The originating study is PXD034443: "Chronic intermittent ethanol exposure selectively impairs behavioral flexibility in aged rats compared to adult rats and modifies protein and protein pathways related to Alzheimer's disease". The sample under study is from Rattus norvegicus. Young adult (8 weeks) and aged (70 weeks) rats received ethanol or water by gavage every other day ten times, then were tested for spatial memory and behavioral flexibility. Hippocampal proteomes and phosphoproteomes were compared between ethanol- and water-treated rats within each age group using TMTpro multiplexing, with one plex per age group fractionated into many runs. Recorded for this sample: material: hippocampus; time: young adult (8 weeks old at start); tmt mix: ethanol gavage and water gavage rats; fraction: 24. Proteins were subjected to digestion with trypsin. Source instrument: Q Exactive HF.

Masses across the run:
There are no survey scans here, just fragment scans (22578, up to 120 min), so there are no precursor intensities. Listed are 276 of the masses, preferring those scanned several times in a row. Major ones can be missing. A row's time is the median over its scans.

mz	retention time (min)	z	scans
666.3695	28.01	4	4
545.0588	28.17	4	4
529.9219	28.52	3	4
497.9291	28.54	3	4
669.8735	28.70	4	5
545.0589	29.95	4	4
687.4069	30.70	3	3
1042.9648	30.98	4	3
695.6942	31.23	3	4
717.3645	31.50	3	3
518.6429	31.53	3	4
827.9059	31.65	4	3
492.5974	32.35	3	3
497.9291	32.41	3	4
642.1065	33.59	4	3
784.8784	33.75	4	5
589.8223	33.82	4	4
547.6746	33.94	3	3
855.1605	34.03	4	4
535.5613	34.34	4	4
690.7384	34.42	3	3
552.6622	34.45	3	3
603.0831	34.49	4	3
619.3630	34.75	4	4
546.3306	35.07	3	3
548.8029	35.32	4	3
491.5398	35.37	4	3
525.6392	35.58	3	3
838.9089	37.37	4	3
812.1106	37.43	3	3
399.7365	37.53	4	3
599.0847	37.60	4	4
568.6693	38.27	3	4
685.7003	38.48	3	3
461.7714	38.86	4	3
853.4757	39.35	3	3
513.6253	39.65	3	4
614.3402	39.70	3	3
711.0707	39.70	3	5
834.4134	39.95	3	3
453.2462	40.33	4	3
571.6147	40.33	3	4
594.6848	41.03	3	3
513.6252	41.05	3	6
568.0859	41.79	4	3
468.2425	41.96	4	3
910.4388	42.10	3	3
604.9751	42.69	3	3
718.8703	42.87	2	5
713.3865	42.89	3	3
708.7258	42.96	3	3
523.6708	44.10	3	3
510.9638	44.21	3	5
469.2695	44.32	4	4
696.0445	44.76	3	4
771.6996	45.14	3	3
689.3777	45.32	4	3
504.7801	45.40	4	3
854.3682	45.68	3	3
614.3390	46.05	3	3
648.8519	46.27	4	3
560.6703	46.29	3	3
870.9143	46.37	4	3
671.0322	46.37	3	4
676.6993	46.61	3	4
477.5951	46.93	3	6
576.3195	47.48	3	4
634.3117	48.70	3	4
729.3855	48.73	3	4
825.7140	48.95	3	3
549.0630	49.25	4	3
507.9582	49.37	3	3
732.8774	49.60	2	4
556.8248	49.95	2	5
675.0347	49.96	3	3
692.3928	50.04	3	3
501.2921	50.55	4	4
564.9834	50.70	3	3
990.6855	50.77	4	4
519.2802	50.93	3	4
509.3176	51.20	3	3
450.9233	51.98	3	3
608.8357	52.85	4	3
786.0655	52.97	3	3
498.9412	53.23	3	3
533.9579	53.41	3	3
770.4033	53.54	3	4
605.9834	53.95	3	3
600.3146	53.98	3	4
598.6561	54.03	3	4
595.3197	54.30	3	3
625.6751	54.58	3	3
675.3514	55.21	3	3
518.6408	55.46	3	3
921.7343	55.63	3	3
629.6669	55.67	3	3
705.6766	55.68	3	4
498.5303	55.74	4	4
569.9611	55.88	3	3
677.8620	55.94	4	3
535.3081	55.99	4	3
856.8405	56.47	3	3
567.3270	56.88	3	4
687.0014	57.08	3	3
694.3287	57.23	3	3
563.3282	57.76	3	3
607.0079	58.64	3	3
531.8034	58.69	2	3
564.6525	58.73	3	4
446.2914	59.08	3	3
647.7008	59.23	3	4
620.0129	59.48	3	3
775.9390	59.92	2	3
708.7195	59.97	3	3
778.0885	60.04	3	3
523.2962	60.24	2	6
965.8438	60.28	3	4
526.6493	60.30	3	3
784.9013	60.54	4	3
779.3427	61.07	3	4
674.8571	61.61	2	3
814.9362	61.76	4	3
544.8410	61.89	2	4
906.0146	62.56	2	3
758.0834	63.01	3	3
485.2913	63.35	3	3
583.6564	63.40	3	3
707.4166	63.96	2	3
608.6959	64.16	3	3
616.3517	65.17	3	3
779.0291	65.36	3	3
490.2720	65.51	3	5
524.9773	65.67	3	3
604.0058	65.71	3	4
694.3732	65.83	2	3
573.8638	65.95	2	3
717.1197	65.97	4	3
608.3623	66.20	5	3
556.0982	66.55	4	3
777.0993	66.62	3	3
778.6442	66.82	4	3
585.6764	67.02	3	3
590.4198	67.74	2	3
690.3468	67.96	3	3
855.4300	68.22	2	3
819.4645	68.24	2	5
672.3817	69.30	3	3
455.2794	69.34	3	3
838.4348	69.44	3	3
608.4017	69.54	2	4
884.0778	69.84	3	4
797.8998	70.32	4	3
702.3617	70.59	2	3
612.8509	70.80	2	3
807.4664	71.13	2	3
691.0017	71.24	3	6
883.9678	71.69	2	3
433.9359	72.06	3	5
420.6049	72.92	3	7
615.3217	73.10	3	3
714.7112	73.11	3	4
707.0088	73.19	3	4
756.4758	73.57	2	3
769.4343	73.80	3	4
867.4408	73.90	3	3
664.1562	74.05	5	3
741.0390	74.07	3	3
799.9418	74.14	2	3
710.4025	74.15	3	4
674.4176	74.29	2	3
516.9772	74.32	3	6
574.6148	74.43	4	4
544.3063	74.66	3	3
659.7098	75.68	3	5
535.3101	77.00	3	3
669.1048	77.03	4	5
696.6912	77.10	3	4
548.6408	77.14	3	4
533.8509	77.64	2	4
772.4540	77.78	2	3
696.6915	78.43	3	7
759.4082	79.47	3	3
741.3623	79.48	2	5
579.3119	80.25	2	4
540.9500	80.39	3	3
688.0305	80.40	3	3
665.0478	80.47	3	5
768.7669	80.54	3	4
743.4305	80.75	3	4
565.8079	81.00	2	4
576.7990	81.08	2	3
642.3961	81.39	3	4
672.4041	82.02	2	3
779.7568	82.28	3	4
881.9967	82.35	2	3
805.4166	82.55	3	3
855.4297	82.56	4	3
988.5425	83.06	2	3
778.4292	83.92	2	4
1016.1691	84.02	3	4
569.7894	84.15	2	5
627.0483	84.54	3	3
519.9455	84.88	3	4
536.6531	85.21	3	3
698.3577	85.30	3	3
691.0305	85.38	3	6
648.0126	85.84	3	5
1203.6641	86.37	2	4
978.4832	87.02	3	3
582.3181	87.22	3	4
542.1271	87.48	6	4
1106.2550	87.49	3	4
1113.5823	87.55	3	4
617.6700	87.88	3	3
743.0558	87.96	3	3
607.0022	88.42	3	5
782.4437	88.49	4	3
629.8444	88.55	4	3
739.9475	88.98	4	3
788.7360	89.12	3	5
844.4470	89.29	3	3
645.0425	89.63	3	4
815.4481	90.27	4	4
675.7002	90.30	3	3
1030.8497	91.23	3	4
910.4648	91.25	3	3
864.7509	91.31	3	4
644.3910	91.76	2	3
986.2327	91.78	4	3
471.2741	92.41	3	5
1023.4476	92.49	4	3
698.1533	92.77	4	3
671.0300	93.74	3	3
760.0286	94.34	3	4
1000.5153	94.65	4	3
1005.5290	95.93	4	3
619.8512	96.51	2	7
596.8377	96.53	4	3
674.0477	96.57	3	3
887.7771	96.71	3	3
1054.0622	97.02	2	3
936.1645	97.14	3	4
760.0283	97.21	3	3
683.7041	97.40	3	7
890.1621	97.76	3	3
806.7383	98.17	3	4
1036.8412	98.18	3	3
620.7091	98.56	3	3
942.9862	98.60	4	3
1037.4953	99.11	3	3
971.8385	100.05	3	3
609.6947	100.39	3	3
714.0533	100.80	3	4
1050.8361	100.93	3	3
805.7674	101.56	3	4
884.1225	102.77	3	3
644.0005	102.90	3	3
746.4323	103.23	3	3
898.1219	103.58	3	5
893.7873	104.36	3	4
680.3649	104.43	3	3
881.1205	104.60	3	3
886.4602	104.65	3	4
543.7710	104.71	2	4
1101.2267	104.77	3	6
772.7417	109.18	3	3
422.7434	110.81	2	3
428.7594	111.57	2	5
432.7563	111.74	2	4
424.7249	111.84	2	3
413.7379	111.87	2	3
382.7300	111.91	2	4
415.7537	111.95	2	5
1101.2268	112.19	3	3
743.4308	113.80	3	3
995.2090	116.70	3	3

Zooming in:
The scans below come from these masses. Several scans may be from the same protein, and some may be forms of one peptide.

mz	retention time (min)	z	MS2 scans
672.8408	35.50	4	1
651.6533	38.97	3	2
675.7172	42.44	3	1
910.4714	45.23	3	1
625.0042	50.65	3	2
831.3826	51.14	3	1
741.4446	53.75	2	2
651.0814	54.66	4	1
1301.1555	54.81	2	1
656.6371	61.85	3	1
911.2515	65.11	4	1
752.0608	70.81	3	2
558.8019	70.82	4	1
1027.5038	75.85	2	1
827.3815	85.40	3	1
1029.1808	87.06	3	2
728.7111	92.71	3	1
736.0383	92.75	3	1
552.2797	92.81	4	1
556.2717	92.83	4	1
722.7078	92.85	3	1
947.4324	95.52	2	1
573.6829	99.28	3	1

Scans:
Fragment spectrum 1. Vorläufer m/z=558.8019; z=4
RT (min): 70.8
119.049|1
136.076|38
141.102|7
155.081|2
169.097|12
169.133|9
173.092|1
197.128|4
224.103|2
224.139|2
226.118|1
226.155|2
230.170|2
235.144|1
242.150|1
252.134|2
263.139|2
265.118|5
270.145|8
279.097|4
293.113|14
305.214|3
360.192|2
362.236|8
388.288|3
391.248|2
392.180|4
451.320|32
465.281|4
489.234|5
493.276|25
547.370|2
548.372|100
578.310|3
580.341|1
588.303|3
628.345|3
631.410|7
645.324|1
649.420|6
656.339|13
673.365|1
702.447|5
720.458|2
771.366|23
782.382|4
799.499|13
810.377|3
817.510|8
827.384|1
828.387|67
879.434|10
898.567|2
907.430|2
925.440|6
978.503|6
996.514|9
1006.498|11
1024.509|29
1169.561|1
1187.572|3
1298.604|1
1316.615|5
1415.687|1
Ion assignments: {"136.08": "imm(Y)", "141.10": "internal-PA-CO", "155.08": "internal-GP", "169.10": "internal-PA", "169.13": "internal-PV-CO", "173.09": "internal-AT", "197.13": "internal-PV", "235.14": "internal-VY-CO", "252.13": "internal-PAT-H2O", "263.14": "internal-VY", "265.12": "internal-YE-CO", "270.15": "internal-PAT", "279.10": "internal-YD", "293.11": "internal-YE", "305.21": "tag ion", "360.19": "internal-PVY", "362.24": "b1+", "392.18": "internal-VYE", "451.32": "y1+", "465.28": "a2+", "489.23": "internal-PVYE", "493.28": "b2+", "548.37": "y2+", "588.30": "internal-PVYEV", "628.35": "a3+", "631.41": "y3-H2O+", "649.42": "y3+", "656.34": "b3+", "702.45": "y4-H2O+", "720.46": "y4+", "771.37": "b4+", "799.50": "y5-H2O+", "810.38": "b5-H2O+", "817.51": "y5+", "828.39": "b5+", "898.57": "y6-H2O+", "907.43": "b6-H2O+", "925.44": "b6+", "996.51": "a7+", "1006.50": "b7-H2O+", "1024.51": "b7+", "1169.56": "b8-H2O+", "1187.57": "b8+", "1298.60": "b9-H2O+", "1316.62": "b9+", "1415.69": "b10+"}
Shortlist:
  [TMTpro]-GMYDGPVYEVPATPK[TMTpro] - 99%
From: Dihydropyrimidinase-related protein 1 (Crmp1, Q62950)

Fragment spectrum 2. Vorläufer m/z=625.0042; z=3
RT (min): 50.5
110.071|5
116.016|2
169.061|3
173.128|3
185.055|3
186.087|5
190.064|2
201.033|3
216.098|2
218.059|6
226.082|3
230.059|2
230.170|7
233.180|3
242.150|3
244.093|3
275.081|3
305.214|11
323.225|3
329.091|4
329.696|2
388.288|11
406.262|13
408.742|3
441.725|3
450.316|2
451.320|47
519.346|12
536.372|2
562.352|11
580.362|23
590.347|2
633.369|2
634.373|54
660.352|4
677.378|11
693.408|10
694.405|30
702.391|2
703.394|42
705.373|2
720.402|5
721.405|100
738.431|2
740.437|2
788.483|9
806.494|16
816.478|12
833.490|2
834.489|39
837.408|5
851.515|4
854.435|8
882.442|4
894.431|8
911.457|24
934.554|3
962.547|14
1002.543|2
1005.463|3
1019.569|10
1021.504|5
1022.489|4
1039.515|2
Ion assignments: {"186.09": "internal-QG", "190.06": "internal-GC[Carbamidomethyl]-CO", "216.10": "internal-NE-CO", "218.06": "internal-GC[Carbamidomethyl]", "226.08": "internal-NE-H2O", "242.15": "internal-LQ", "244.09": "internal-NE", "275.08": "internal-C[Carbamidomethyl]N", "305.21": "tag ion", "406.26": "b1+", "451.32": "y1+", "519.35": "b2+", "562.35": "y2-H2O+", "580.36": "y2+", "634.37": "b3+", "677.38": "y3-NH3+", "693.41": "a4+", "694.41": "y3+", "703.39": "b4-H2O+", "721.41": "b4+", "806.49": "a5+", "816.48": "b5-H2O+", "834.49": "b5+", "837.41": "y4-NH3+", "854.44": "y4+", "894.43": "y5-NH3+", "911.46": "y5+", "934.55": "a6+", "962.55": "b6+", "1002.54": "b7-NH3+", "1019.57": "b7+", "1021.50": "y6-H2O+", "1022.49": "y6-NH3+", "1039.52": "y6+"}
Shortlist:
  [TMTpro]-TLDSLQGC[Carbamidomethyl]NEK[TMTpro] - 99%
From: RCG46046 (Astn1, A6ID38)

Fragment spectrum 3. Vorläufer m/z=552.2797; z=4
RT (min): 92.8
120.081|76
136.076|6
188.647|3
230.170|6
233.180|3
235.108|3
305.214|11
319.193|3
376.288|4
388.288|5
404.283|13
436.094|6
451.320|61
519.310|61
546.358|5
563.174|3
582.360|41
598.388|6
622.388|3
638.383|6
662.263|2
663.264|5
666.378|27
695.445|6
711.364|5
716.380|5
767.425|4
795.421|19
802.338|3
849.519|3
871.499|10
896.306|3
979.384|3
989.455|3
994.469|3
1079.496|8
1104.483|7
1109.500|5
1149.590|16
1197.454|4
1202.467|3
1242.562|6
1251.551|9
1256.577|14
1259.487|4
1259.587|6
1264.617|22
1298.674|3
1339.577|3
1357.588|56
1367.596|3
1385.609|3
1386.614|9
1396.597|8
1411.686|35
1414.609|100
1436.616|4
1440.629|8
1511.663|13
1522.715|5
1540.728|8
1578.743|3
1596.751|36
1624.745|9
Ion assignments: {"120.08": "imm(F)", "136.08": "imm(Y)", "305.21": "tag ion", "376.29": "a1+", "404.28": "b1+", "451.32": "y1+", "519.31": "b2+", "563.17": "internal-FDYD[Cation:Na]", "582.36": "y2+", "638.38": "a3+", "666.38": "b3+", "695.45": "y3+", "767.43": "a4+", "795.42": "b4+", "849.52": "y5+", "1149.59": "y7+", "1264.62": "y8+", "1339.58": "b8-H2O+", "1357.59": "b8+", "1386.61": "a9+", "1396.60": "b9-H2O+", "1411.69": "y9+", "1414.61": "b9+", "1511.66": "b10+", "1522.72": "y10-H2O+", "1540.73": "y10+", "1596.75": "a11+", "1624.75": "b11+"}
Shortlist:
  [TMTpro]-VDFEFDYDGPLMK[TMTpro] plus a sodium ion in place of a proton (+21.982 Da), site not determined - 90%
From: 4-aminobutyrate aminotransferase, mitochondrial (Abat, P50554)

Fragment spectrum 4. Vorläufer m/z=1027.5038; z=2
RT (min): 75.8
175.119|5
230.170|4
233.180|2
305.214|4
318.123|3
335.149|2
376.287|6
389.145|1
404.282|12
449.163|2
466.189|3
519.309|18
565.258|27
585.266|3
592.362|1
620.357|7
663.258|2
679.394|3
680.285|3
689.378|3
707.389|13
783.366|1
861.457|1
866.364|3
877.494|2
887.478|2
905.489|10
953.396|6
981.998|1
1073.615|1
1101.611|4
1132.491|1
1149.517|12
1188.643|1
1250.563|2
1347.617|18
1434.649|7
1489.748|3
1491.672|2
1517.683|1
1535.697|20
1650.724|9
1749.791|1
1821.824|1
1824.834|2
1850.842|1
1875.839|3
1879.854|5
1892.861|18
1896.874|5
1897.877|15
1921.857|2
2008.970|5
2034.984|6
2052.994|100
Ion assignments: {"175.12": "y1+", "305.21": "tag ion", "318.12": "y2-NH3+", "335.15": "y2+", "376.29": "a1+", "389.15": "internal-SWD", "404.28": "b1+", "449.16": "y3-NH3+", "466.19": "y3+", "519.31": "b2+", "565.26": "y4+", "585.27": "internal-PVSWD", "592.36": "a3+", "620.36": "b3+", "663.26": "y5-NH3+", "679.39": "a4+", "680.29": "y5+", "689.38": "b4-H2O+", "707.39": "b4+", "866.36": "y6+", "877.49": "a6+", "887.48": "b6-H2O+", "905.49": "b6+", "953.40": "y7+", "1073.62": "a8+", "1101.61": "b8+", "1132.49": "y9-NH3+", "1149.52": "y9+", "1188.64": "b9+", "1250.56": "y10+", "1347.62": "y11+", "1434.65": "y12+", "1489.75": "b11+", "1517.68": "y13-H2O+", "1535.70": "y13+", "1650.72": "y14+"}
Shortlist:
  [TMTpro]-VDTSPTPVSWDVMC[Carbamidomethyl]R - 99%
From: NADH dehydrogenase [ubiquinone] 1 beta subcomplex subunit 8, mitochondrial (Ndufb8, B2RYS8)

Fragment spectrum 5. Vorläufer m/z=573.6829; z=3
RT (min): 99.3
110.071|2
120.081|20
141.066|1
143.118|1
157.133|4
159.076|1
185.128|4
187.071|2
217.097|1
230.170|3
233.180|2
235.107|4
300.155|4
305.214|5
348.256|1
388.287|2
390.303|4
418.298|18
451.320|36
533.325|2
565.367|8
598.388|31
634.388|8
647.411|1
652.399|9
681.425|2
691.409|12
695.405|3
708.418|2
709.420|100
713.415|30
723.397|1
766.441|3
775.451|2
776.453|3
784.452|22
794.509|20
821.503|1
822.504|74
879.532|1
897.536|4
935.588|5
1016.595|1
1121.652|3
Ion assignments: {"120.08": "imm(F)", "157.13": "internal-LA-CO", "159.08": "internal-AD-CO", "185.13": "internal-LA", "187.07": "internal-AD", "217.10": "internal-FS-H2O", "235.11": "internal-FS", "300.16": "internal-LAD", "305.21": "tag ion", "390.30": "a1+", "418.30": "b1+", "451.32": "y1+", "565.37": "b2+", "598.39": "y2+", "634.39": "b3-H2O+", "652.40": "b3+", "681.43": "a4+", "691.41": "b4-H2O+", "695.41": "y3-H2O+", "709.42": "b4+", "713.42": "y3+", "766.44": "y4-H2O+", "784.45": "y4+", "794.51": "a5+", "822.50": "b5+", "879.53": "y5-H2O+", "897.54": "y5+", "935.59": "b6+", "1121.65": "b8+"}
Shortlist:
  [TMTpro]-IFSGILADFK[TMTpro] - 99%
From: 4-aminobutyrate aminotransferase, mitochondrial (Abat, P50554)

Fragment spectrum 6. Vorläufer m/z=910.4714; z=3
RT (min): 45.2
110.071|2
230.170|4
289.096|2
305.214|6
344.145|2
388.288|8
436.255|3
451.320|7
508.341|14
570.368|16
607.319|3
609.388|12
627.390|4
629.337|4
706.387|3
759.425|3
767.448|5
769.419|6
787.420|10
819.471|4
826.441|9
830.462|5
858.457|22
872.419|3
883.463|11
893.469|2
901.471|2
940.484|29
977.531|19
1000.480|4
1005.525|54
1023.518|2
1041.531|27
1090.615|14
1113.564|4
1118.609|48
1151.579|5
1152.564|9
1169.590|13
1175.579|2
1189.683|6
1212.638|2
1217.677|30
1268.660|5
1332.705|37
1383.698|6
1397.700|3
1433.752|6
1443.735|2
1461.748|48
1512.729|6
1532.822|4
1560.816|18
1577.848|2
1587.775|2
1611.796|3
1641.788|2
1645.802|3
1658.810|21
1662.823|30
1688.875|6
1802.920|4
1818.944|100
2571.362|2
Ion assignments: {"110.07": "imm(H)", "289.10": "internal-GC[Carbamidomethyl]A", "305.21": "tag ion", "344.15": "internal-VDE", "451.32": "y1+", "508.34": "y2+", "570.37": "b2+", "609.39": "y3+", "627.39": "b3+", "759.43": "a4+", "769.42": "y4+", "787.42": "b4+", "826.44": "y5+", "830.46": "a5+", "858.46": "b5+", "883.46": "y6+", "940.48": "y7+", "977.53": "a6+", "1005.53": "b6+", "1023.52": "y8-H2O+", "1041.53": "y8+", "1090.62": "a7+", "1118.61": "b7+", "1151.58": "y9-H2O+", "1152.56": "y9-NH3+", "1169.59": "y9+", "1189.68": "a8+", "1217.68": "b8+", "1268.66": "y10+", "1332.71": "b9+", "1397.70": "y11+", "1433.75": "a10+", "1443.74": "b10-H2O+", "1461.75": "b10+", "1512.73": "y12+", "1532.82": "a11+", "1560.82": "b11+", "1611.80": "y13+", "1688.88": "b12+"}
Shortlist:
  K[TMTpro]HGC[Carbamidomethyl]AFLVDEVQTGGGC[Carbamidomethyl]TGK[TMTpro] - 99%
From: 4-aminobutyrate aminotransferase, mitochondrial (Abat, P50554)

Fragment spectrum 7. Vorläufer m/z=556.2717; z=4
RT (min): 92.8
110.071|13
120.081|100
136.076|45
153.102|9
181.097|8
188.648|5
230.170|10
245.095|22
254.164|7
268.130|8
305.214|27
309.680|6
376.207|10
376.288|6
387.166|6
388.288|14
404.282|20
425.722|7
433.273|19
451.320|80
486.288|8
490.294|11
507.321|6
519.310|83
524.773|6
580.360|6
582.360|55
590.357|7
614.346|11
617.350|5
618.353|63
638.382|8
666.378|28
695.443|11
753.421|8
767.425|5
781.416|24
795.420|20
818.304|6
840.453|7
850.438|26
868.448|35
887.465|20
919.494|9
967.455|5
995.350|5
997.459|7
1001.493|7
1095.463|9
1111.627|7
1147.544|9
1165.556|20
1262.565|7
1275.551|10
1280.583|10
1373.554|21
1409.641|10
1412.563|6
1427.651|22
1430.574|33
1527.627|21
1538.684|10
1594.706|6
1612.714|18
Against scan 3, the neutral mass is about 15.97 Da heavier. The peaks in common include scan 3's b1+, b2+, b3+, b4+, y1+, y2+ and y3+. Shifted by that mass: scan 3's b8+ to 1373.55, b9+ to 1430.57, b10+ to 1527.63, y7+ to 1165.56, y8+ to 1280.58.
Ion assignments: {"120.08": "imm(F)", "136.08": "imm(Y)", "305.21": "tag ion", "376.29": "a1+", "404.28": "b1+", "451.32": "y1+", "519.31": "b2+", "582.36": "y2+", "638.38": "a3+", "666.38": "b3+", "695.44": "y3+", "767.43": "a4+", "795.42": "b4+", "1147.54": "y7-H2O+", "1165.56": "y7+", "1262.57": "y8-H2O+", "1280.58": "y8+", "1373.55": "b8+", "1409.64": "y9-H2O+", "1412.56": "b9-H2O+", "1427.65": "y9+", "1430.57": "b9+", "1527.63": "b10+", "1538.68": "y10-H2O+"}
Shortlist:
  [TMTpro]-VDFEFDYDGPLMK[TMTpro] with a calcium ion in place of two protons (+37.947 Da); the site is not settled - 90%
From: 4-aminobutyrate aminotransferase, mitochondrial (Abat, P50554)

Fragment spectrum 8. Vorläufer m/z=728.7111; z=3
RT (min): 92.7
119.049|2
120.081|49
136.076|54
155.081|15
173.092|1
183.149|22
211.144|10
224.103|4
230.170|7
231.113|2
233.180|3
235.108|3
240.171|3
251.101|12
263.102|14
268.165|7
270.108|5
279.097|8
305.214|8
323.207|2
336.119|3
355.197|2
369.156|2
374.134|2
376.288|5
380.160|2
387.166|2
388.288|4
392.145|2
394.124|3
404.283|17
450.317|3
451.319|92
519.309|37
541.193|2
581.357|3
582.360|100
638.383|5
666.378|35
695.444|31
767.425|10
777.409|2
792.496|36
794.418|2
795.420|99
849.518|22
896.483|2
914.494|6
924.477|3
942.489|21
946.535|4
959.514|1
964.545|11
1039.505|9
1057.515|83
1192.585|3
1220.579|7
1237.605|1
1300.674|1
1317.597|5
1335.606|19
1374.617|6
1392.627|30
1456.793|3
Compared with scan 3, the neutral mass is about 21.98 Da lighter. The peaks in common include that scan's b1+, b2+, b3+, b4+, y1+, y2+, y3+ and y5+. Shifted by that mass: that scan's b8+ to 1335.61, b9+ to 1392.63.
Ion assignments: {"120.08": "imm(F)", "136.08": "imm(Y)", "155.08": "internal-GP", "183.15": "internal-PL-CO", "211.14": "internal-PL", "235.11": "internal-DF-CO", "251.10": "internal-DY-CO", "263.10": "internal-DF", "268.17": "internal-GPL", "270.11": "internal-DGP", "279.10": "internal-DY", "305.21": "tag ion", "336.12": "internal-YDG", "374.13": "internal-DFE-H2O", "376.29": "a1+", "392.15": "internal-DFE", "394.12": "internal-DYD", "404.28": "b1+", "451.32": "y1+", "519.31": "b2+", "541.19": "internal-FDYD", "582.36": "y2+", "638.38": "a3+", "666.38": "b3+", "695.44": "y3+", "767.43": "a4+", "777.41": "b4-H2O+", "792.50": "y4+", "795.42": "b4+", "849.52": "y5+", "914.49": "a5+", "924.48": "b5-H2O+", "942.49": "b5+", "946.54": "y6-H2O+", "964.55": "y6+", "1039.51": "b6-H2O+", "1057.52": "b6+", "1192.59": "a7+", "1220.58": "b7+", "1317.60": "b8-H2O+", "1335.61": "b8+", "1374.62": "b9-H2O+", "1392.63": "b9+"}
Shortlist:
  [TMTpro]-VDFEFDYDGPLMK[TMTpro] - 99%
From: 4-aminobutyrate aminotransferase, mitochondrial (Abat, P50554)

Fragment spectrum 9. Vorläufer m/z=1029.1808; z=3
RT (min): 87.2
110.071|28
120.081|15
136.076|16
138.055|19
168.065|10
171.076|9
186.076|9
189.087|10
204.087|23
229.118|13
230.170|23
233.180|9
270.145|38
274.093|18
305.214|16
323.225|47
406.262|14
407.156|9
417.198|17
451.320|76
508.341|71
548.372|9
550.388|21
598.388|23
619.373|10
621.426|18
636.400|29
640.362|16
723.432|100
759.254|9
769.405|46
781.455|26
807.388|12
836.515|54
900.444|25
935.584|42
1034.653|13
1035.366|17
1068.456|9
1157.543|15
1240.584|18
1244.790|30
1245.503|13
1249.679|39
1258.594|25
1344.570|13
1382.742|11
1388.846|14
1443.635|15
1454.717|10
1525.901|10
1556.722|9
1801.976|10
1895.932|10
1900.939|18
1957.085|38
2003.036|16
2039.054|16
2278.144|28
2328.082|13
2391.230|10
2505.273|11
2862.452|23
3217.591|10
Ion assignments: {"110.07": "imm(H)", "120.08": "imm(F)", "136.08": "imm(Y)", "171.08": "b2-H2O+", "189.09": "b2+", "229.12": "internal-VE", "270.15": "b3-H2O+", "305.21": "tag ion", "407.16": "internal-EYN", "417.20": "b4+", "451.32": "y1+", "508.34": "y2+", "619.37": "y3-NH3+", "636.40": "y3+", "723.43": "y4+", "807.39": "b7+", "836.52": "y5+", "935.58": "y6+", "1034.65": "y7+", "1244.79": "y9+", "1388.85": "y11+", "1525.90": "y12+", "2003.04": "y16+"}
Shortlist:
  STVEYNIFEGMEC[Carbamidomethyl]HGSPLVVISQGK[TMTpro] - 99%
From: Dihydropyrimidinase-related protein 1 (Crmp1, Q62950)

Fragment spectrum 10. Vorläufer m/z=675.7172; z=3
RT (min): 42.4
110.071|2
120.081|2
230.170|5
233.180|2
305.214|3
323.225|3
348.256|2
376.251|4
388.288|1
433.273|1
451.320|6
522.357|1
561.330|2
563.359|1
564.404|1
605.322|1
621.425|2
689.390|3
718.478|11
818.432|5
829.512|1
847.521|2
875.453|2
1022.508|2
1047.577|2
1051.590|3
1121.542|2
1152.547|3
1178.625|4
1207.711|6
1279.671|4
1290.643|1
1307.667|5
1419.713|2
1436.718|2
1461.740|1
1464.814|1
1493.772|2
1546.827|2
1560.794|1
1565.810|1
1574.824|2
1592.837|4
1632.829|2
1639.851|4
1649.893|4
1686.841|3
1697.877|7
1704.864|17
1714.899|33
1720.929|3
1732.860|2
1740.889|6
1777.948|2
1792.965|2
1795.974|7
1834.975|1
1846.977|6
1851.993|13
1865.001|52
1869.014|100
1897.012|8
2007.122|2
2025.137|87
Ion assignments: {"120.08": "imm(F)", "305.21": "tag ion", "348.26": "a1+", "376.25": "b1+", "433.27": "b2+", "451.32": "y1+", "561.33": "b3+", "564.40": "y2+", "621.43": "y3+", "689.39": "b4+", "718.48": "y4+", "818.43": "b5+", "829.51": "y5-H2O+", "847.52": "y5+", "875.45": "b6+", "1178.63": "b8+", "1207.71": "y8+", "1279.67": "a9+", "1290.64": "b9-NH3+", "1307.67": "b9+", "1461.74": "b11+", "1464.81": "y10+", "1546.83": "a12+", "1574.82": "b12+", "1649.89": "y12+", "2025.14": "precursor+"}
Shortlist:
  [TMTpro]-AGQQEGFREPGLK[TMTpro] - 90%
From: MIA SH3 domain ER export factor 3 (Mia3, A0ABK0LMS4)

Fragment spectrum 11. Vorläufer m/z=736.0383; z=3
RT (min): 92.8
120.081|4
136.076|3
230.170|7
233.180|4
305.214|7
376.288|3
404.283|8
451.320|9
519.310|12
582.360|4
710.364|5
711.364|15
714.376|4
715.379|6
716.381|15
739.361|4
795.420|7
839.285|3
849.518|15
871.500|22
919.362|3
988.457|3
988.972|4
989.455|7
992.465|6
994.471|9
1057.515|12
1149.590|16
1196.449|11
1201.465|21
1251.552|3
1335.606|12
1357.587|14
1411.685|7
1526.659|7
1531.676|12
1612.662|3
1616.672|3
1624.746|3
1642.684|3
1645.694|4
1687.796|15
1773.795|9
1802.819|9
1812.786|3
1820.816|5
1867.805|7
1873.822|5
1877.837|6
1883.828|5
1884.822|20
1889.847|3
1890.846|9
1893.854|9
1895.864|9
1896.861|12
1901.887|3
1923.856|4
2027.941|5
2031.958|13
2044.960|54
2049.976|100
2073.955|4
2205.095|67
The same neutral mass as scan 3, in a different charge state and at about the same time. Shared peaks include scan 3's b4+, b8+, b11+, y1+, y2+, y5+, y7+ and y9+.
Ion assignments: {"120.08": "imm(F)", "136.08": "imm(Y)", "305.21": "tag ion", "376.29": "a1+", "404.28": "b1+", "451.32": "y1+", "519.31": "b2+", "582.36": "y2+", "795.42": "b4+", "849.52": "y5+", "1057.52": "b6+", "1149.59": "y7+", "1357.59": "b8+", "1411.69": "y9+", "1624.75": "b11+", "1687.80": "y11+", "1802.82": "y12+"}
Shortlist:
  [TMTpro]-VDFEFDYDGPLMK[TMTpro] with a sodium ion in place of a proton (+21.982 Da); the site is not settled - 90%
From: 4-aminobutyrate aminotransferase, mitochondrial (Abat, P50554)

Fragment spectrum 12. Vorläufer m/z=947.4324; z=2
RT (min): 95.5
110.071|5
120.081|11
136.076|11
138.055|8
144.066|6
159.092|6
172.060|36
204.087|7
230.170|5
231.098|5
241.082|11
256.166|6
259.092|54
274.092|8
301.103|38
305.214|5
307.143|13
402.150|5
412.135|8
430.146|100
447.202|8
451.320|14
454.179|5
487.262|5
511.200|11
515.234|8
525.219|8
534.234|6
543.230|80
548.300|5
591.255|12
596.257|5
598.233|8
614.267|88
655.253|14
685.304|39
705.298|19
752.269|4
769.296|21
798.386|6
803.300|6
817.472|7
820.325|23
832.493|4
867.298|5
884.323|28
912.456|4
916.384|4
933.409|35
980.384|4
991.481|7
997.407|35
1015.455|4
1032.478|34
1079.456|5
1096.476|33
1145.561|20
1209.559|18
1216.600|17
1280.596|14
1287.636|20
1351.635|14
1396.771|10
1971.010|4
Ion assignments: none made
Shortlist: not identified

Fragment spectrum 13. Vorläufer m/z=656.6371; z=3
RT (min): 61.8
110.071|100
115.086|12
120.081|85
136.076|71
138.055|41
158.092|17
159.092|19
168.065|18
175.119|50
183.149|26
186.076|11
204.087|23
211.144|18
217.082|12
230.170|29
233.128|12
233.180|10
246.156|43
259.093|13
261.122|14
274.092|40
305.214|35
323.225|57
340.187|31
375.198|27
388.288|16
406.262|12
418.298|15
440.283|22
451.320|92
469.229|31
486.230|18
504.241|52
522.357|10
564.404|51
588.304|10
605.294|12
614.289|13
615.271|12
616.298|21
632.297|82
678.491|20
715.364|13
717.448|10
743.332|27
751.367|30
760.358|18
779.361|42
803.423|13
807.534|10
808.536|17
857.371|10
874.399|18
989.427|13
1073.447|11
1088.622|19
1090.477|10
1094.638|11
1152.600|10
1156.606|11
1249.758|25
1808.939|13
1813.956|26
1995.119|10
Ion assignments: {"120.08": "imm(F)", "136.08": "imm(Y)", "158.09": "y1-NH3+", "175.12": "y1+", "233.13": "a2+", "246.16": "y2+", "261.12": "b2+", "340.19": "internal-PLE", "375.20": "y3+", "469.23": "internal-PLEE", "486.23": "y4-H2O+", "504.24": "y4+", "615.27": "y5-NH3+", "616.30": "internal-PLEEF", "632.30": "b5+", "715.36": "internal-PLEEFV", "743.33": "y6-NH3+", "751.37": "a6+", "760.36": "y6+", "779.36": "b6+", "857.37": "y7-NH3+", "874.40": "y7+", "989.43": "y8+", "1073.45": "y9-NH3+", "1090.48": "y9+"}
Shortlist:
  YPLEEFVTDNQQEEAR - 99%
From: 4-aminobutyrate aminotransferase, mitochondrial (Abat, P50554)

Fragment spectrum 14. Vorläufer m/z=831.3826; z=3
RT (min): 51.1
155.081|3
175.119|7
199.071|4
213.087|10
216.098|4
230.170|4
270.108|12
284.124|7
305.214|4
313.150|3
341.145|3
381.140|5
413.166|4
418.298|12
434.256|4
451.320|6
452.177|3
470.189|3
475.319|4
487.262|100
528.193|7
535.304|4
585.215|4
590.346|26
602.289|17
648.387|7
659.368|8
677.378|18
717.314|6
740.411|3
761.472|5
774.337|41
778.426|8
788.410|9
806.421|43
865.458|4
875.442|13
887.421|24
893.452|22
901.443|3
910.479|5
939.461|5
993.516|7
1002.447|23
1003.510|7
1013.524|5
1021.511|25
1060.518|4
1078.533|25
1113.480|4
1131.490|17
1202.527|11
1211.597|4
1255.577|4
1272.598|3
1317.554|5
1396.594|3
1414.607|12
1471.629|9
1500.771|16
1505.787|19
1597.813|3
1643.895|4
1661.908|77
Ion assignments: {"155.08": "internal-GP", "175.12": "y1+", "213.09": "internal-PD", "216.10": "internal-SQ", "270.11": "internal-GPD", "284.12": "internal-PDA", "305.21": "tag ion", "313.15": "internal-PSQ", "341.15": "internal-GPDA", "413.17": "internal-PDAE", "418.30": "b1+", "475.32": "b2+", "487.26": "y4+", "528.19": "internal-PDAED", "590.35": "b3+", "602.29": "y5+", "659.37": "b4-H2O+", "677.38": "b4+", "717.31": "y6+", "774.34": "y7+", "778.43": "a5+", "788.41": "b5-H2O+", "806.42": "b5+", "865.46": "a6+", "875.44": "b6-H2O+", "887.42": "y8+", "893.45": "b6+", "993.52": "a7+", "1002.45": "y9+", "1003.51": "b7-H2O+", "1021.51": "b7+", "1060.52": "b8-H2O+", "1078.53": "b8+", "1113.48": "y10-H2O+", "1131.49": "y10+", "1202.53": "y11+", "1272.60": "b10-H2O+", "1317.55": "y12+", "1396.59": "y13-H2O+", "1414.61": "y13+", "1471.63": "y14+"}
Shortlist:
  [TMTpro]-LGDSESQGPDAEDLGDDPSQR - 99%
From: MIA SH3 domain ER export factor 3 (Mia3, A0ABK0LMS4)

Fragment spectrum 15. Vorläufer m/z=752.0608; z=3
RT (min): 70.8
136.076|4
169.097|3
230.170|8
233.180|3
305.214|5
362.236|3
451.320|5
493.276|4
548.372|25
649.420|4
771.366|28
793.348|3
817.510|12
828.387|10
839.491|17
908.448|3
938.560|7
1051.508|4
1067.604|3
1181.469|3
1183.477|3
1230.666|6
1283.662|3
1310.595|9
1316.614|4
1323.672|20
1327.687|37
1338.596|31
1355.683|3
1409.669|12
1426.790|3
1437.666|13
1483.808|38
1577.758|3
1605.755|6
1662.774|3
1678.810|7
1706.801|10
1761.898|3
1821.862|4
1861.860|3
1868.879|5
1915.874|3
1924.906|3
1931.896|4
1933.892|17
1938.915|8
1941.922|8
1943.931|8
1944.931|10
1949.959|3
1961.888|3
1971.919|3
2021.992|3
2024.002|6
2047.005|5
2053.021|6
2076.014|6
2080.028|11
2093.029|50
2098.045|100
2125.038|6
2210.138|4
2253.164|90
Against scan 1, the neutral mass is about 21.98 Da heavier. Recurring here: that scan's b1+, b2+, b4+, b5+, y1+, y2+, y3+ and y5+. Shifted by that mass: scan 1's b9+ to 1338.60, b10+ to 1437.67.
Ion assignments: {"136.08": "imm(Y)", "305.21": "tag ion", "362.24": "b1+", "451.32": "y1+", "493.28": "b2+", "548.37": "y2+", "649.42": "y3+", "771.37": "b4+", "817.51": "y5+", "828.39": "b5+", "1067.60": "y7+", "1230.67": "y8+", "1310.60": "a9+", "1338.60": "b9+", "1409.67": "a10+", "1426.79": "y10+", "1437.67": "b10+", "1483.81": "y11+", "1577.76": "a12+", "1605.76": "b12+", "1678.81": "a13+", "1706.80": "b13+", "1761.90": "y13+"}
Shortlist:
  [TMTpro]-GMYDGPVYEVPATPK[TMTpro] plus a sodium ion in place of a proton (+21.982 Da), site not determined - 90%
From: Dihydropyrimidinase-related protein 1 (Crmp1, Q62950)

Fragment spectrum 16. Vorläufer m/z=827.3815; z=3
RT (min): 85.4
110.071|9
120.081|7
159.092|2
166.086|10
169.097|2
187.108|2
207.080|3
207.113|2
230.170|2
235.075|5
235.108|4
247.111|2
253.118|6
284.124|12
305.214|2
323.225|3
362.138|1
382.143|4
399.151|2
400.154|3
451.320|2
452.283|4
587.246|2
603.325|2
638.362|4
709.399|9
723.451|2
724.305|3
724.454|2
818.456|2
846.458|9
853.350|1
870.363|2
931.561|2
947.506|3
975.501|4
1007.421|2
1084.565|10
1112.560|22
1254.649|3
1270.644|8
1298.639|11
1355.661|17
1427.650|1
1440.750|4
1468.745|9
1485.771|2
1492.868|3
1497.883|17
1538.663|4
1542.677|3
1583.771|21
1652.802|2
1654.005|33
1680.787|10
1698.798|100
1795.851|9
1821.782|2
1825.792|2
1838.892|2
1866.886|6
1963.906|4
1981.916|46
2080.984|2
Ion assignments: {"110.07": "imm(H)", "120.08": "imm(F)", "159.09": "imm(W)", "166.09": "y1+", "169.10": "internal-PA", "207.08": "internal-M[Oxidation]S-CO", "235.08": "internal-M[Oxidation]S", "235.11": "y2-H2O+", "247.11": "internal-VM[Oxidation]", "253.12": "y2+", "284.12": "internal-DPA", "305.21": "tag ion", "362.14": "internal-DVM[Oxidation]", "382.14": "y3-H2O+", "399.15": "internal-DDPA", "400.15": "y3+", "452.28": "b1+", "638.36": "b2+", "709.40": "b3+", "846.46": "b4+", "947.51": "a5+", "975.50": "b5+", "1084.57": "a6+", "1112.56": "b6+", "1270.64": "a7+", "1298.64": "b7+", "1355.66": "b8+", "1440.75": "a9+", "1468.75": "b9+", "1583.77": "b10+", "1680.79": "b11-H2O+", "1698.80": "b11+", "1795.85": "b12+", "1838.89": "a13+", "1866.89": "b13+", "1963.91": "b14-H2O+", "1981.92": "b14+", "2080.98": "b15+"}
Shortlist:
  [TMTpro]-FWAHEHWGLDDPADVM[Oxidation]SF - 99%
From: 4-aminobutyrate aminotransferase, mitochondrial (Abat, P50554)

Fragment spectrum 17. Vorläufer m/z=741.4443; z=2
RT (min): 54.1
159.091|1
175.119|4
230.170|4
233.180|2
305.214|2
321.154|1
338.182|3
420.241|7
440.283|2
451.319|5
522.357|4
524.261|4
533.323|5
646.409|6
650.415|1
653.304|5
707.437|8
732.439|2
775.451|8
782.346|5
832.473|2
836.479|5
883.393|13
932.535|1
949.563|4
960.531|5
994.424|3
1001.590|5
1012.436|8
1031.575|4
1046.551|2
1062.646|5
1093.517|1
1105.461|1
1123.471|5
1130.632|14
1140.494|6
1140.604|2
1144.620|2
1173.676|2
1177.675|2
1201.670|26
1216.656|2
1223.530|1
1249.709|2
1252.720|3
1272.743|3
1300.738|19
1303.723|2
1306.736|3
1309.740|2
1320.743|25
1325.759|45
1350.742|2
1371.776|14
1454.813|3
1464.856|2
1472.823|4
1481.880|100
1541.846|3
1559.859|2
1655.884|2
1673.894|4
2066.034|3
Ion assignments: {"305.21": "tag ion", "420.24": "b1+", "451.32": "y1+", "522.36": "y2+", "533.32": "b2+", "646.41": "b3+", "650.42": "y3+", "707.44": "y4+", "732.44": "precursor-H2O++", "775.45": "b4+", "832.47": "b5+", "836.48": "y5+", "932.54": "y6-NH3+", "949.56": "y6+", "960.53": "b6+", "1031.58": "b7+", "1062.65": "y7+", "1481.88": "precursor+"}
Shortlist:
  [TMTpro]-DLLEGQAK[TMTpro] - 99%
From: Mitochondrial import inner membrane translocase subunit TIM14 (Dnajc19, A0A8I6A0C7)

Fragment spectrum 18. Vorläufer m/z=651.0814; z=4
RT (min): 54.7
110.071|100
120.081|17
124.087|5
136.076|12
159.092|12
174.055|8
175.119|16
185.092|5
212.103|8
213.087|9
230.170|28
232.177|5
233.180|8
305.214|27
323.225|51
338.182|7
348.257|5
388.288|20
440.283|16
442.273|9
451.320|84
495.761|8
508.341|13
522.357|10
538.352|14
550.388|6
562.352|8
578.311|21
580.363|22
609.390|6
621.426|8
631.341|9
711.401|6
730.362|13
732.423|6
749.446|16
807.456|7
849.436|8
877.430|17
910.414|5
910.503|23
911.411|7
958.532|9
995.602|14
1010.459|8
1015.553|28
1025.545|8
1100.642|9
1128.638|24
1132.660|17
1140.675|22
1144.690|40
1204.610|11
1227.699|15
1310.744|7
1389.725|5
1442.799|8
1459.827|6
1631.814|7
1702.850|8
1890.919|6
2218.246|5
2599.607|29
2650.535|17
Compared with scan 6, the neutral mass is about 128.10 Da lighter. Shared peaks include that scan's y1+, y2+ and y3+. Shifted by that mass: that scan's b2+ to 442.27 (b1+ here), b5+ to 730.36 (b4+ here), b6+ to 877.43 (b5+ here), b9+ to 1204.61 (b8+ here).
Ion assignments: {"110.07": "imm(H)", "120.08": "imm(F)", "305.21": "tag ion", "442.27": "b1+", "451.32": "y1+", "495.76": "b6++", "508.34": "y2+", "609.39": "y3+", "730.36": "b4+", "849.44": "a5+", "877.43": "b5+", "1204.61": "b8+"}
Shortlist:
  [TMTpro]-HGC[Carbamidomethyl]AFLVDEVQTGGGC[Carbamidomethyl]TGK[TMTpro] - 90%
From: 4-aminobutyrate aminotransferase, mitochondrial (Abat, P50554)

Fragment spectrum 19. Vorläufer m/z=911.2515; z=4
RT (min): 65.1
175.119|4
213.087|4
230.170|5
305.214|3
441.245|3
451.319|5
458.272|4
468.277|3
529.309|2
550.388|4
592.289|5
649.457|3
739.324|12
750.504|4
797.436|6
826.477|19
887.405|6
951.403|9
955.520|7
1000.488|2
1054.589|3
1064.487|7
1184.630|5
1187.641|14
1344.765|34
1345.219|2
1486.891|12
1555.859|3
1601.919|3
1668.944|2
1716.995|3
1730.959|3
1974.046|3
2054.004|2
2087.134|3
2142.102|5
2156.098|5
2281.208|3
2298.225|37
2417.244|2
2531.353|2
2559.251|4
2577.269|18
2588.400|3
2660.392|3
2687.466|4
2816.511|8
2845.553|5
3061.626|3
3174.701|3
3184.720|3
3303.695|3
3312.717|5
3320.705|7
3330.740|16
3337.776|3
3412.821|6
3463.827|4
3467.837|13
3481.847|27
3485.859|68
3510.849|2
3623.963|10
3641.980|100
Ion assignments: {"175.12": "y1+", "305.21": "tag ion", "441.25": "y4-NH3+", "458.27": "y4+", "468.28": "b1+", "529.31": "y5+", "797.44": "b4+", "826.48": "y8+", "955.52": "y9+", "1054.59": "y10+", "1344.77": "b6+", "1486.89": "y11+", "1555.86": "b8+", "1601.92": "y12+", "1668.94": "b9+", "1730.96": "y13+", "1974.05": "y15+", "2087.13": "y16+", "2156.10": "b13+", "2281.21": "y18-NH3+", "2298.23": "y18+", "2588.40": "b14+", "2687.47": "b15+", "2816.51": "b16+", "2845.55": "y20+", "3061.63": "y22+", "3174.70": "y23+", "3184.72": "b20+", "3337.78": "b22-NH3+", "3641.98": "precursor+"}
Shortlist:
  [TMTpro]-YLTDK[TMTpro]DPNLNEEDK[TMTpro]VEPSLAP[Oxidation]GIR - 70%
From: MIA SH3 domain ER export factor 3 (Mia3, A0ABK0LMS4), if the peptide is right

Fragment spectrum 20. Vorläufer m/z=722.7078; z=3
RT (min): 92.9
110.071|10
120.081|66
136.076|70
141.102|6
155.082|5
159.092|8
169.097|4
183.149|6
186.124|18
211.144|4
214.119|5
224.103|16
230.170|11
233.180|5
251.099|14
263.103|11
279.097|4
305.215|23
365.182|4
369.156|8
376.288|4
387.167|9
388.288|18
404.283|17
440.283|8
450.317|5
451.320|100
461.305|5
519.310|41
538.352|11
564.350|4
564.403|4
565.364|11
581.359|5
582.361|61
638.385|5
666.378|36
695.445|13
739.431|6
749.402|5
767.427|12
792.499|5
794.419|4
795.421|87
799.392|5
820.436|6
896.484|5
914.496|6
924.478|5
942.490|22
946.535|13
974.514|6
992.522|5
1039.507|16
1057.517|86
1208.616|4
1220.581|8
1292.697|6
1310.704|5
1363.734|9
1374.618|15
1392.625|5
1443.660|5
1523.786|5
Compared with scan 8, this peptide measures about 18.01 Da lighter. The peaks in common include scan 8's b4+, b5+, b6+, b7+, y1+, y2+, y3+ and y4+. Shifted by that mass: scan 8's b9+ to 1374.62, y6+ to 946.54.
Ion assignments: {"120.08": "imm(F)", "136.08": "imm(Y)", "155.08": "internal-GP", "183.15": "internal-PL-CO", "211.14": "internal-PL", "263.10": "internal-DF", "279.10": "internal-DY", "305.22": "tag ion", "365.18": "internal-D[Dehydrated]GPL", "376.29": "a1+", "404.28": "b1+", "451.32": "y1+", "519.31": "b2+", "564.35": "y2-H2O+", "582.36": "y2+", "638.39": "a3+", "666.38": "b3+", "695.45": "y3+", "767.43": "a4+", "792.50": "y4+", "795.42": "b4+", "914.50": "a5+", "924.48": "b5-H2O+", "942.49": "b5+", "946.54": "y6+", "1039.51": "b6-H2O+", "1057.52": "b6+", "1220.58": "b7+", "1374.62": "b9+"}
Shortlist:
  [TMTpro]-VDFEFDYD[Dehydrated]GPLMK[TMTpro] - 85%
From: 4-aminobutyrate aminotransferase, mitochondrial (Abat, P50554)

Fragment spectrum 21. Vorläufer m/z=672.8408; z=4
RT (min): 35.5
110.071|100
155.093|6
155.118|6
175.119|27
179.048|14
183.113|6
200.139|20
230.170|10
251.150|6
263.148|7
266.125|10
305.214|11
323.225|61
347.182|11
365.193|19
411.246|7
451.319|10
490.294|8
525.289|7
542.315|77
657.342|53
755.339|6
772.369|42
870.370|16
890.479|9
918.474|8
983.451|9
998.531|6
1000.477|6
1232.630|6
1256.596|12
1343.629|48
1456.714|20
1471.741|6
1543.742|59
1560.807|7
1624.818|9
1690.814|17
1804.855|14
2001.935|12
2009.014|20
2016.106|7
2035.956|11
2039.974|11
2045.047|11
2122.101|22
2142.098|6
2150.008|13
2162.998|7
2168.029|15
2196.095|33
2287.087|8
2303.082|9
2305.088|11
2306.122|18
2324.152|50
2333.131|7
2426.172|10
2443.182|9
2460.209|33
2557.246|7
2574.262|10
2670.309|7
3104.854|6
Ion assignments: {"110.07": "imm(H)", "175.12": "y1+", "251.15": "internal-LH", "263.15": "y4-NH3++", "266.13": "internal-HQ", "305.21": "tag ion", "411.25": "y3-NH3+", "525.29": "y4-NH3+", "542.32": "y4+", "657.34": "y5+", "755.34": "y6-NH3+", "772.37": "y6+", "870.37": "y7-NH3+", "983.45": "y8-NH3+", "998.53": "b6+", "1000.48": "y8+", "1232.63": "b8+", "1256.60": "y11+", "1343.63": "y12+", "1456.71": "y13+", "1543.74": "y14+", "1560.81": "b12+", "1690.81": "y15+", "1804.86": "y16+", "2001.94": "y18-H2O+"}
Shortlist:
  [TMTpro]-NLHQSNFSLSGAQIDDN[Deamidated]NPRR - 99%
From: Dihydropyrimidinase-related protein 1 (Crmp1, Q62950)

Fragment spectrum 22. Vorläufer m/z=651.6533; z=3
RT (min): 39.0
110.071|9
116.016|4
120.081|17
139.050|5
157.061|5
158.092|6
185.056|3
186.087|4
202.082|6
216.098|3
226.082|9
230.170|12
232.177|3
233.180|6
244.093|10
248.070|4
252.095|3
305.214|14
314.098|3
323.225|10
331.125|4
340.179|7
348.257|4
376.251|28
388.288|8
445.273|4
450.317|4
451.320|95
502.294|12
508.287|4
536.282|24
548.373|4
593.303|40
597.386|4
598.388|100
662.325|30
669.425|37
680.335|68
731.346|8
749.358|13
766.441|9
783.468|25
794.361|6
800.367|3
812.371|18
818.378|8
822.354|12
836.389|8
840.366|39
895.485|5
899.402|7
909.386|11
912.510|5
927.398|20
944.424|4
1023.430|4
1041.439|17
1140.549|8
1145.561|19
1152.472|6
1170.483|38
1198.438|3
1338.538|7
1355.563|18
Ion assignments: {"120.08": "imm(F)", "158.09": "internal-NA-CO", "186.09": "internal-NA", "202.08": "internal-SN", "216.10": "internal-NE-CO", "226.08": "internal-NE-H2O", "244.09": "internal-NE", "248.07": "internal-SC[Carbamidomethyl]", "305.21": "tag ion", "331.13": "internal-SNE", "348.26": "a1+", "376.25": "b1+", "451.32": "y1+", "508.29": "a2+", "536.28": "b2+", "593.30": "b3+", "598.39": "y2+", "662.33": "b4-H2O+", "669.43": "y3+", "680.34": "b4+", "766.44": "y4-NH3+", "783.47": "y4+", "812.37": "a5+", "822.35": "b5-H2O+", "840.37": "b5+", "895.49": "y5-NH3+", "899.40": "a6+", "909.39": "b6-H2O+", "912.51": "y5+", "927.40": "b6+", "1023.43": "b7-H2O+", "1041.44": "b7+", "1152.47": "b8-H2O+", "1170.48": "b8+", "1338.54": "b10-NH3+", "1355.56": "b10+"}
Shortlist:
  [TMTpro]-AC[Carbamidomethyl]GSC[Carbamidomethyl]SNENAFK[TMTpro] - 99%
From: 4-aminobutyrate aminotransferase, mitochondrial (Abat, P50554)

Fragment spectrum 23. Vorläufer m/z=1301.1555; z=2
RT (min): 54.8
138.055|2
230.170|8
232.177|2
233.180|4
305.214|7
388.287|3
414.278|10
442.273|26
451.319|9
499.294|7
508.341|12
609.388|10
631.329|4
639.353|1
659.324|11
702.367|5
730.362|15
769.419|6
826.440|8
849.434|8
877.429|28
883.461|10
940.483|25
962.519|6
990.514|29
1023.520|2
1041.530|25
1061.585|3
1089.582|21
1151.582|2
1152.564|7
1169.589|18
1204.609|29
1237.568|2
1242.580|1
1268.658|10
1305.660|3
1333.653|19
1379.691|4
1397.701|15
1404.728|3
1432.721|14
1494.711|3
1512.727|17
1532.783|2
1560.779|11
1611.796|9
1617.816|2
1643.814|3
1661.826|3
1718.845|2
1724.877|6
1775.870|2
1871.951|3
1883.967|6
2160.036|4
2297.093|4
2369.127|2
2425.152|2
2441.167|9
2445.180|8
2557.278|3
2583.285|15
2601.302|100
Same neutral mass as scan 18, in a different charge state and at about the same time. Recurring here: that scan's b1+, b4+, b5+, b8+, y1+, y2+ and y3+.
Ion assignments: {"305.21": "tag ion", "414.28": "a1+", "442.27": "b1+", "451.32": "y1+", "499.29": "b2+", "508.34": "y2+", "609.39": "y3+", "631.33": "a3+", "659.32": "b3+", "702.37": "a4+", "730.36": "b4+", "769.42": "y4+", "826.44": "y5+", "849.43": "a5+", "877.43": "b5+", "883.46": "y6+", "940.48": "y7+", "962.52": "a6+", "990.51": "b6+", "1023.52": "y8-H2O+", "1041.53": "y8+", "1061.59": "a7+", "1089.58": "b7+", "1151.58": "y9-H2O+", "1152.56": "y9-NH3+", "1169.59": "y9+", "1204.61": "b8+", "1268.66": "y10+", "1305.66": "a9+", "1333.65": "b9+", "1379.69": "y11-H2O+", "1397.70": "y11+", "1404.73": "a10+", "1432.72": "b10+", "1494.71": "y12-H2O+", "1512.73": "y12+", "1532.78": "a11+", "1560.78": "b11+", "1611.80": "y13+", "1643.81": "b12-H2O+", "1661.83": "b12+", "1718.85": "b13+", "1724.88": "y14+", "1775.87": "b14+", "1871.95": "y15+", "2160.04": "y18+", "2601.30": "precursor+"}
Shortlist:
  [TMTpro]-HGC[Carbamidomethyl]AFLVDEVQTGGGC[Carbamidomethyl]TGK[TMTpro] - 99%
From: 4-aminobutyrate aminotransferase, mitochondrial (Abat, P50554)

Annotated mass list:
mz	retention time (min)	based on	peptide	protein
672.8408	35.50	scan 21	[TMTpro]-NLHQSNFSLSGAQIDDN[Deamidated]NPRR	Crmp1
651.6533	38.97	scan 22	[TMTpro]-AC[Carbamidomethyl]GSC[Carbamidomethyl]SNENAFK[TMTpro]	Abat
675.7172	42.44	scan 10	[TMTpro]-AGQQEGFREPGLK[TMTpro]	Mia3
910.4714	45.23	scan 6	K[TMTpro]HGC[Carbamidomethyl]AFLVDEVQTGGGC[Carbamidomethyl]TGK[TMTpro]	Abat
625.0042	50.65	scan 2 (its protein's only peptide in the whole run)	[TMTpro]-TLDSLQGC[Carbamidomethyl]NEK[TMTpro]	Astn1 (rests on one peptide)
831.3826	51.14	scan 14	[TMTpro]-LGDSESQGPDAEDLGDDPSQR	Mia3
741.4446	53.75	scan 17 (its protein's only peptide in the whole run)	[TMTpro]-DLLEGQAK[TMTpro]	Dnajc19 (rests on one peptide)
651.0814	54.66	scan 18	[TMTpro]-HGC[Carbamidomethyl]AFLVDEVQTGGGC[Carbamidomethyl]TGK[TMTpro]	Abat
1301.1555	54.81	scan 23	[TMTpro]-HGC[Carbamidomethyl]AFLVDEVQTGGGC[Carbamidomethyl]TGK[TMTpro]	Abat
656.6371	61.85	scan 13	YPLEEFVTDNQQEEAR	Abat
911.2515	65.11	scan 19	[TMTpro]-YLTDK[TMTpro]DPNLNEEDK[TMTpro]VEPSLAP[Oxidation]GIR (uncertain)	Mia3, if the peptide is right
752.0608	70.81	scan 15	[TMTpro]-GMYDGPVYEVPATPK[TMTpro], carrying a sodium ion in place of a proton (+21.982 Da) at an undetermined site	Crmp1
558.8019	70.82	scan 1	[TMTpro]-GMYDGPVYEVPATPK[TMTpro]	Crmp1
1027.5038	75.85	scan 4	[TMTpro]-VDTSPTPVSWDVMC[Carbamidomethyl]R	Ndufb8
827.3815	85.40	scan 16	[TMTpro]-FWAHEHWGLDDPADVM[Oxidation]SF	Abat
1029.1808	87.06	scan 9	STVEYNIFEGMEC[Carbamidomethyl]HGSPLVVISQGK[TMTpro]	Crmp1
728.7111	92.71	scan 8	[TMTpro]-VDFEFDYDGPLMK[TMTpro]	Abat
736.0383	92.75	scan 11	[TMTpro]-VDFEFDYDGPLMK[TMTpro] plus a sodium ion in place of a proton (+21.982 Da), site not determined	Abat
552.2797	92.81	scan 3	[TMTpro]-VDFEFDYDGPLMK[TMTpro] with a sodium ion in place of a proton (+21.982 Da); the site is not settled	Abat
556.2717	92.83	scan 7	[TMTpro]-VDFEFDYDGPLMK[TMTpro] plus a calcium ion in place of two protons (+37.947 Da), site not determined	Abat
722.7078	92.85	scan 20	[TMTpro]-VDFEFDYD[Dehydrated]GPLMK[TMTpro]	Abat
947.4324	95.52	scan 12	unknown	-
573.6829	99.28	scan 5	[TMTpro]-IFSGILADFK[TMTpro]	Abat

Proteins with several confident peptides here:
- Scans 1, 9, 15 and 21: 3 peptides of Dihydropyrimidinase-related protein 1 (Crmp1, Q62950). These scans cover residues 427-451, 497-511 and 533-553 of its 572 residues.
- Scans 3, 5, 6, 7, 8, 11, 13, 16, 18, 20, 22 and 23: 7 peptides of 4-aminobutyrate aminotransferase, mitochondrial (Abat, P50554). These scans cover residues 35-47, 162-173, 253-268, 318-355 and 491-500 of its 500 residues.
- Scans 10 and 14: 2 peptides of MIA SH3 domain ER export factor 3 (Mia3, A0ABK0LMS4). These scans cover residues 594-606 and 873-893 of its 1968 residues. Scan 19 may belong here too.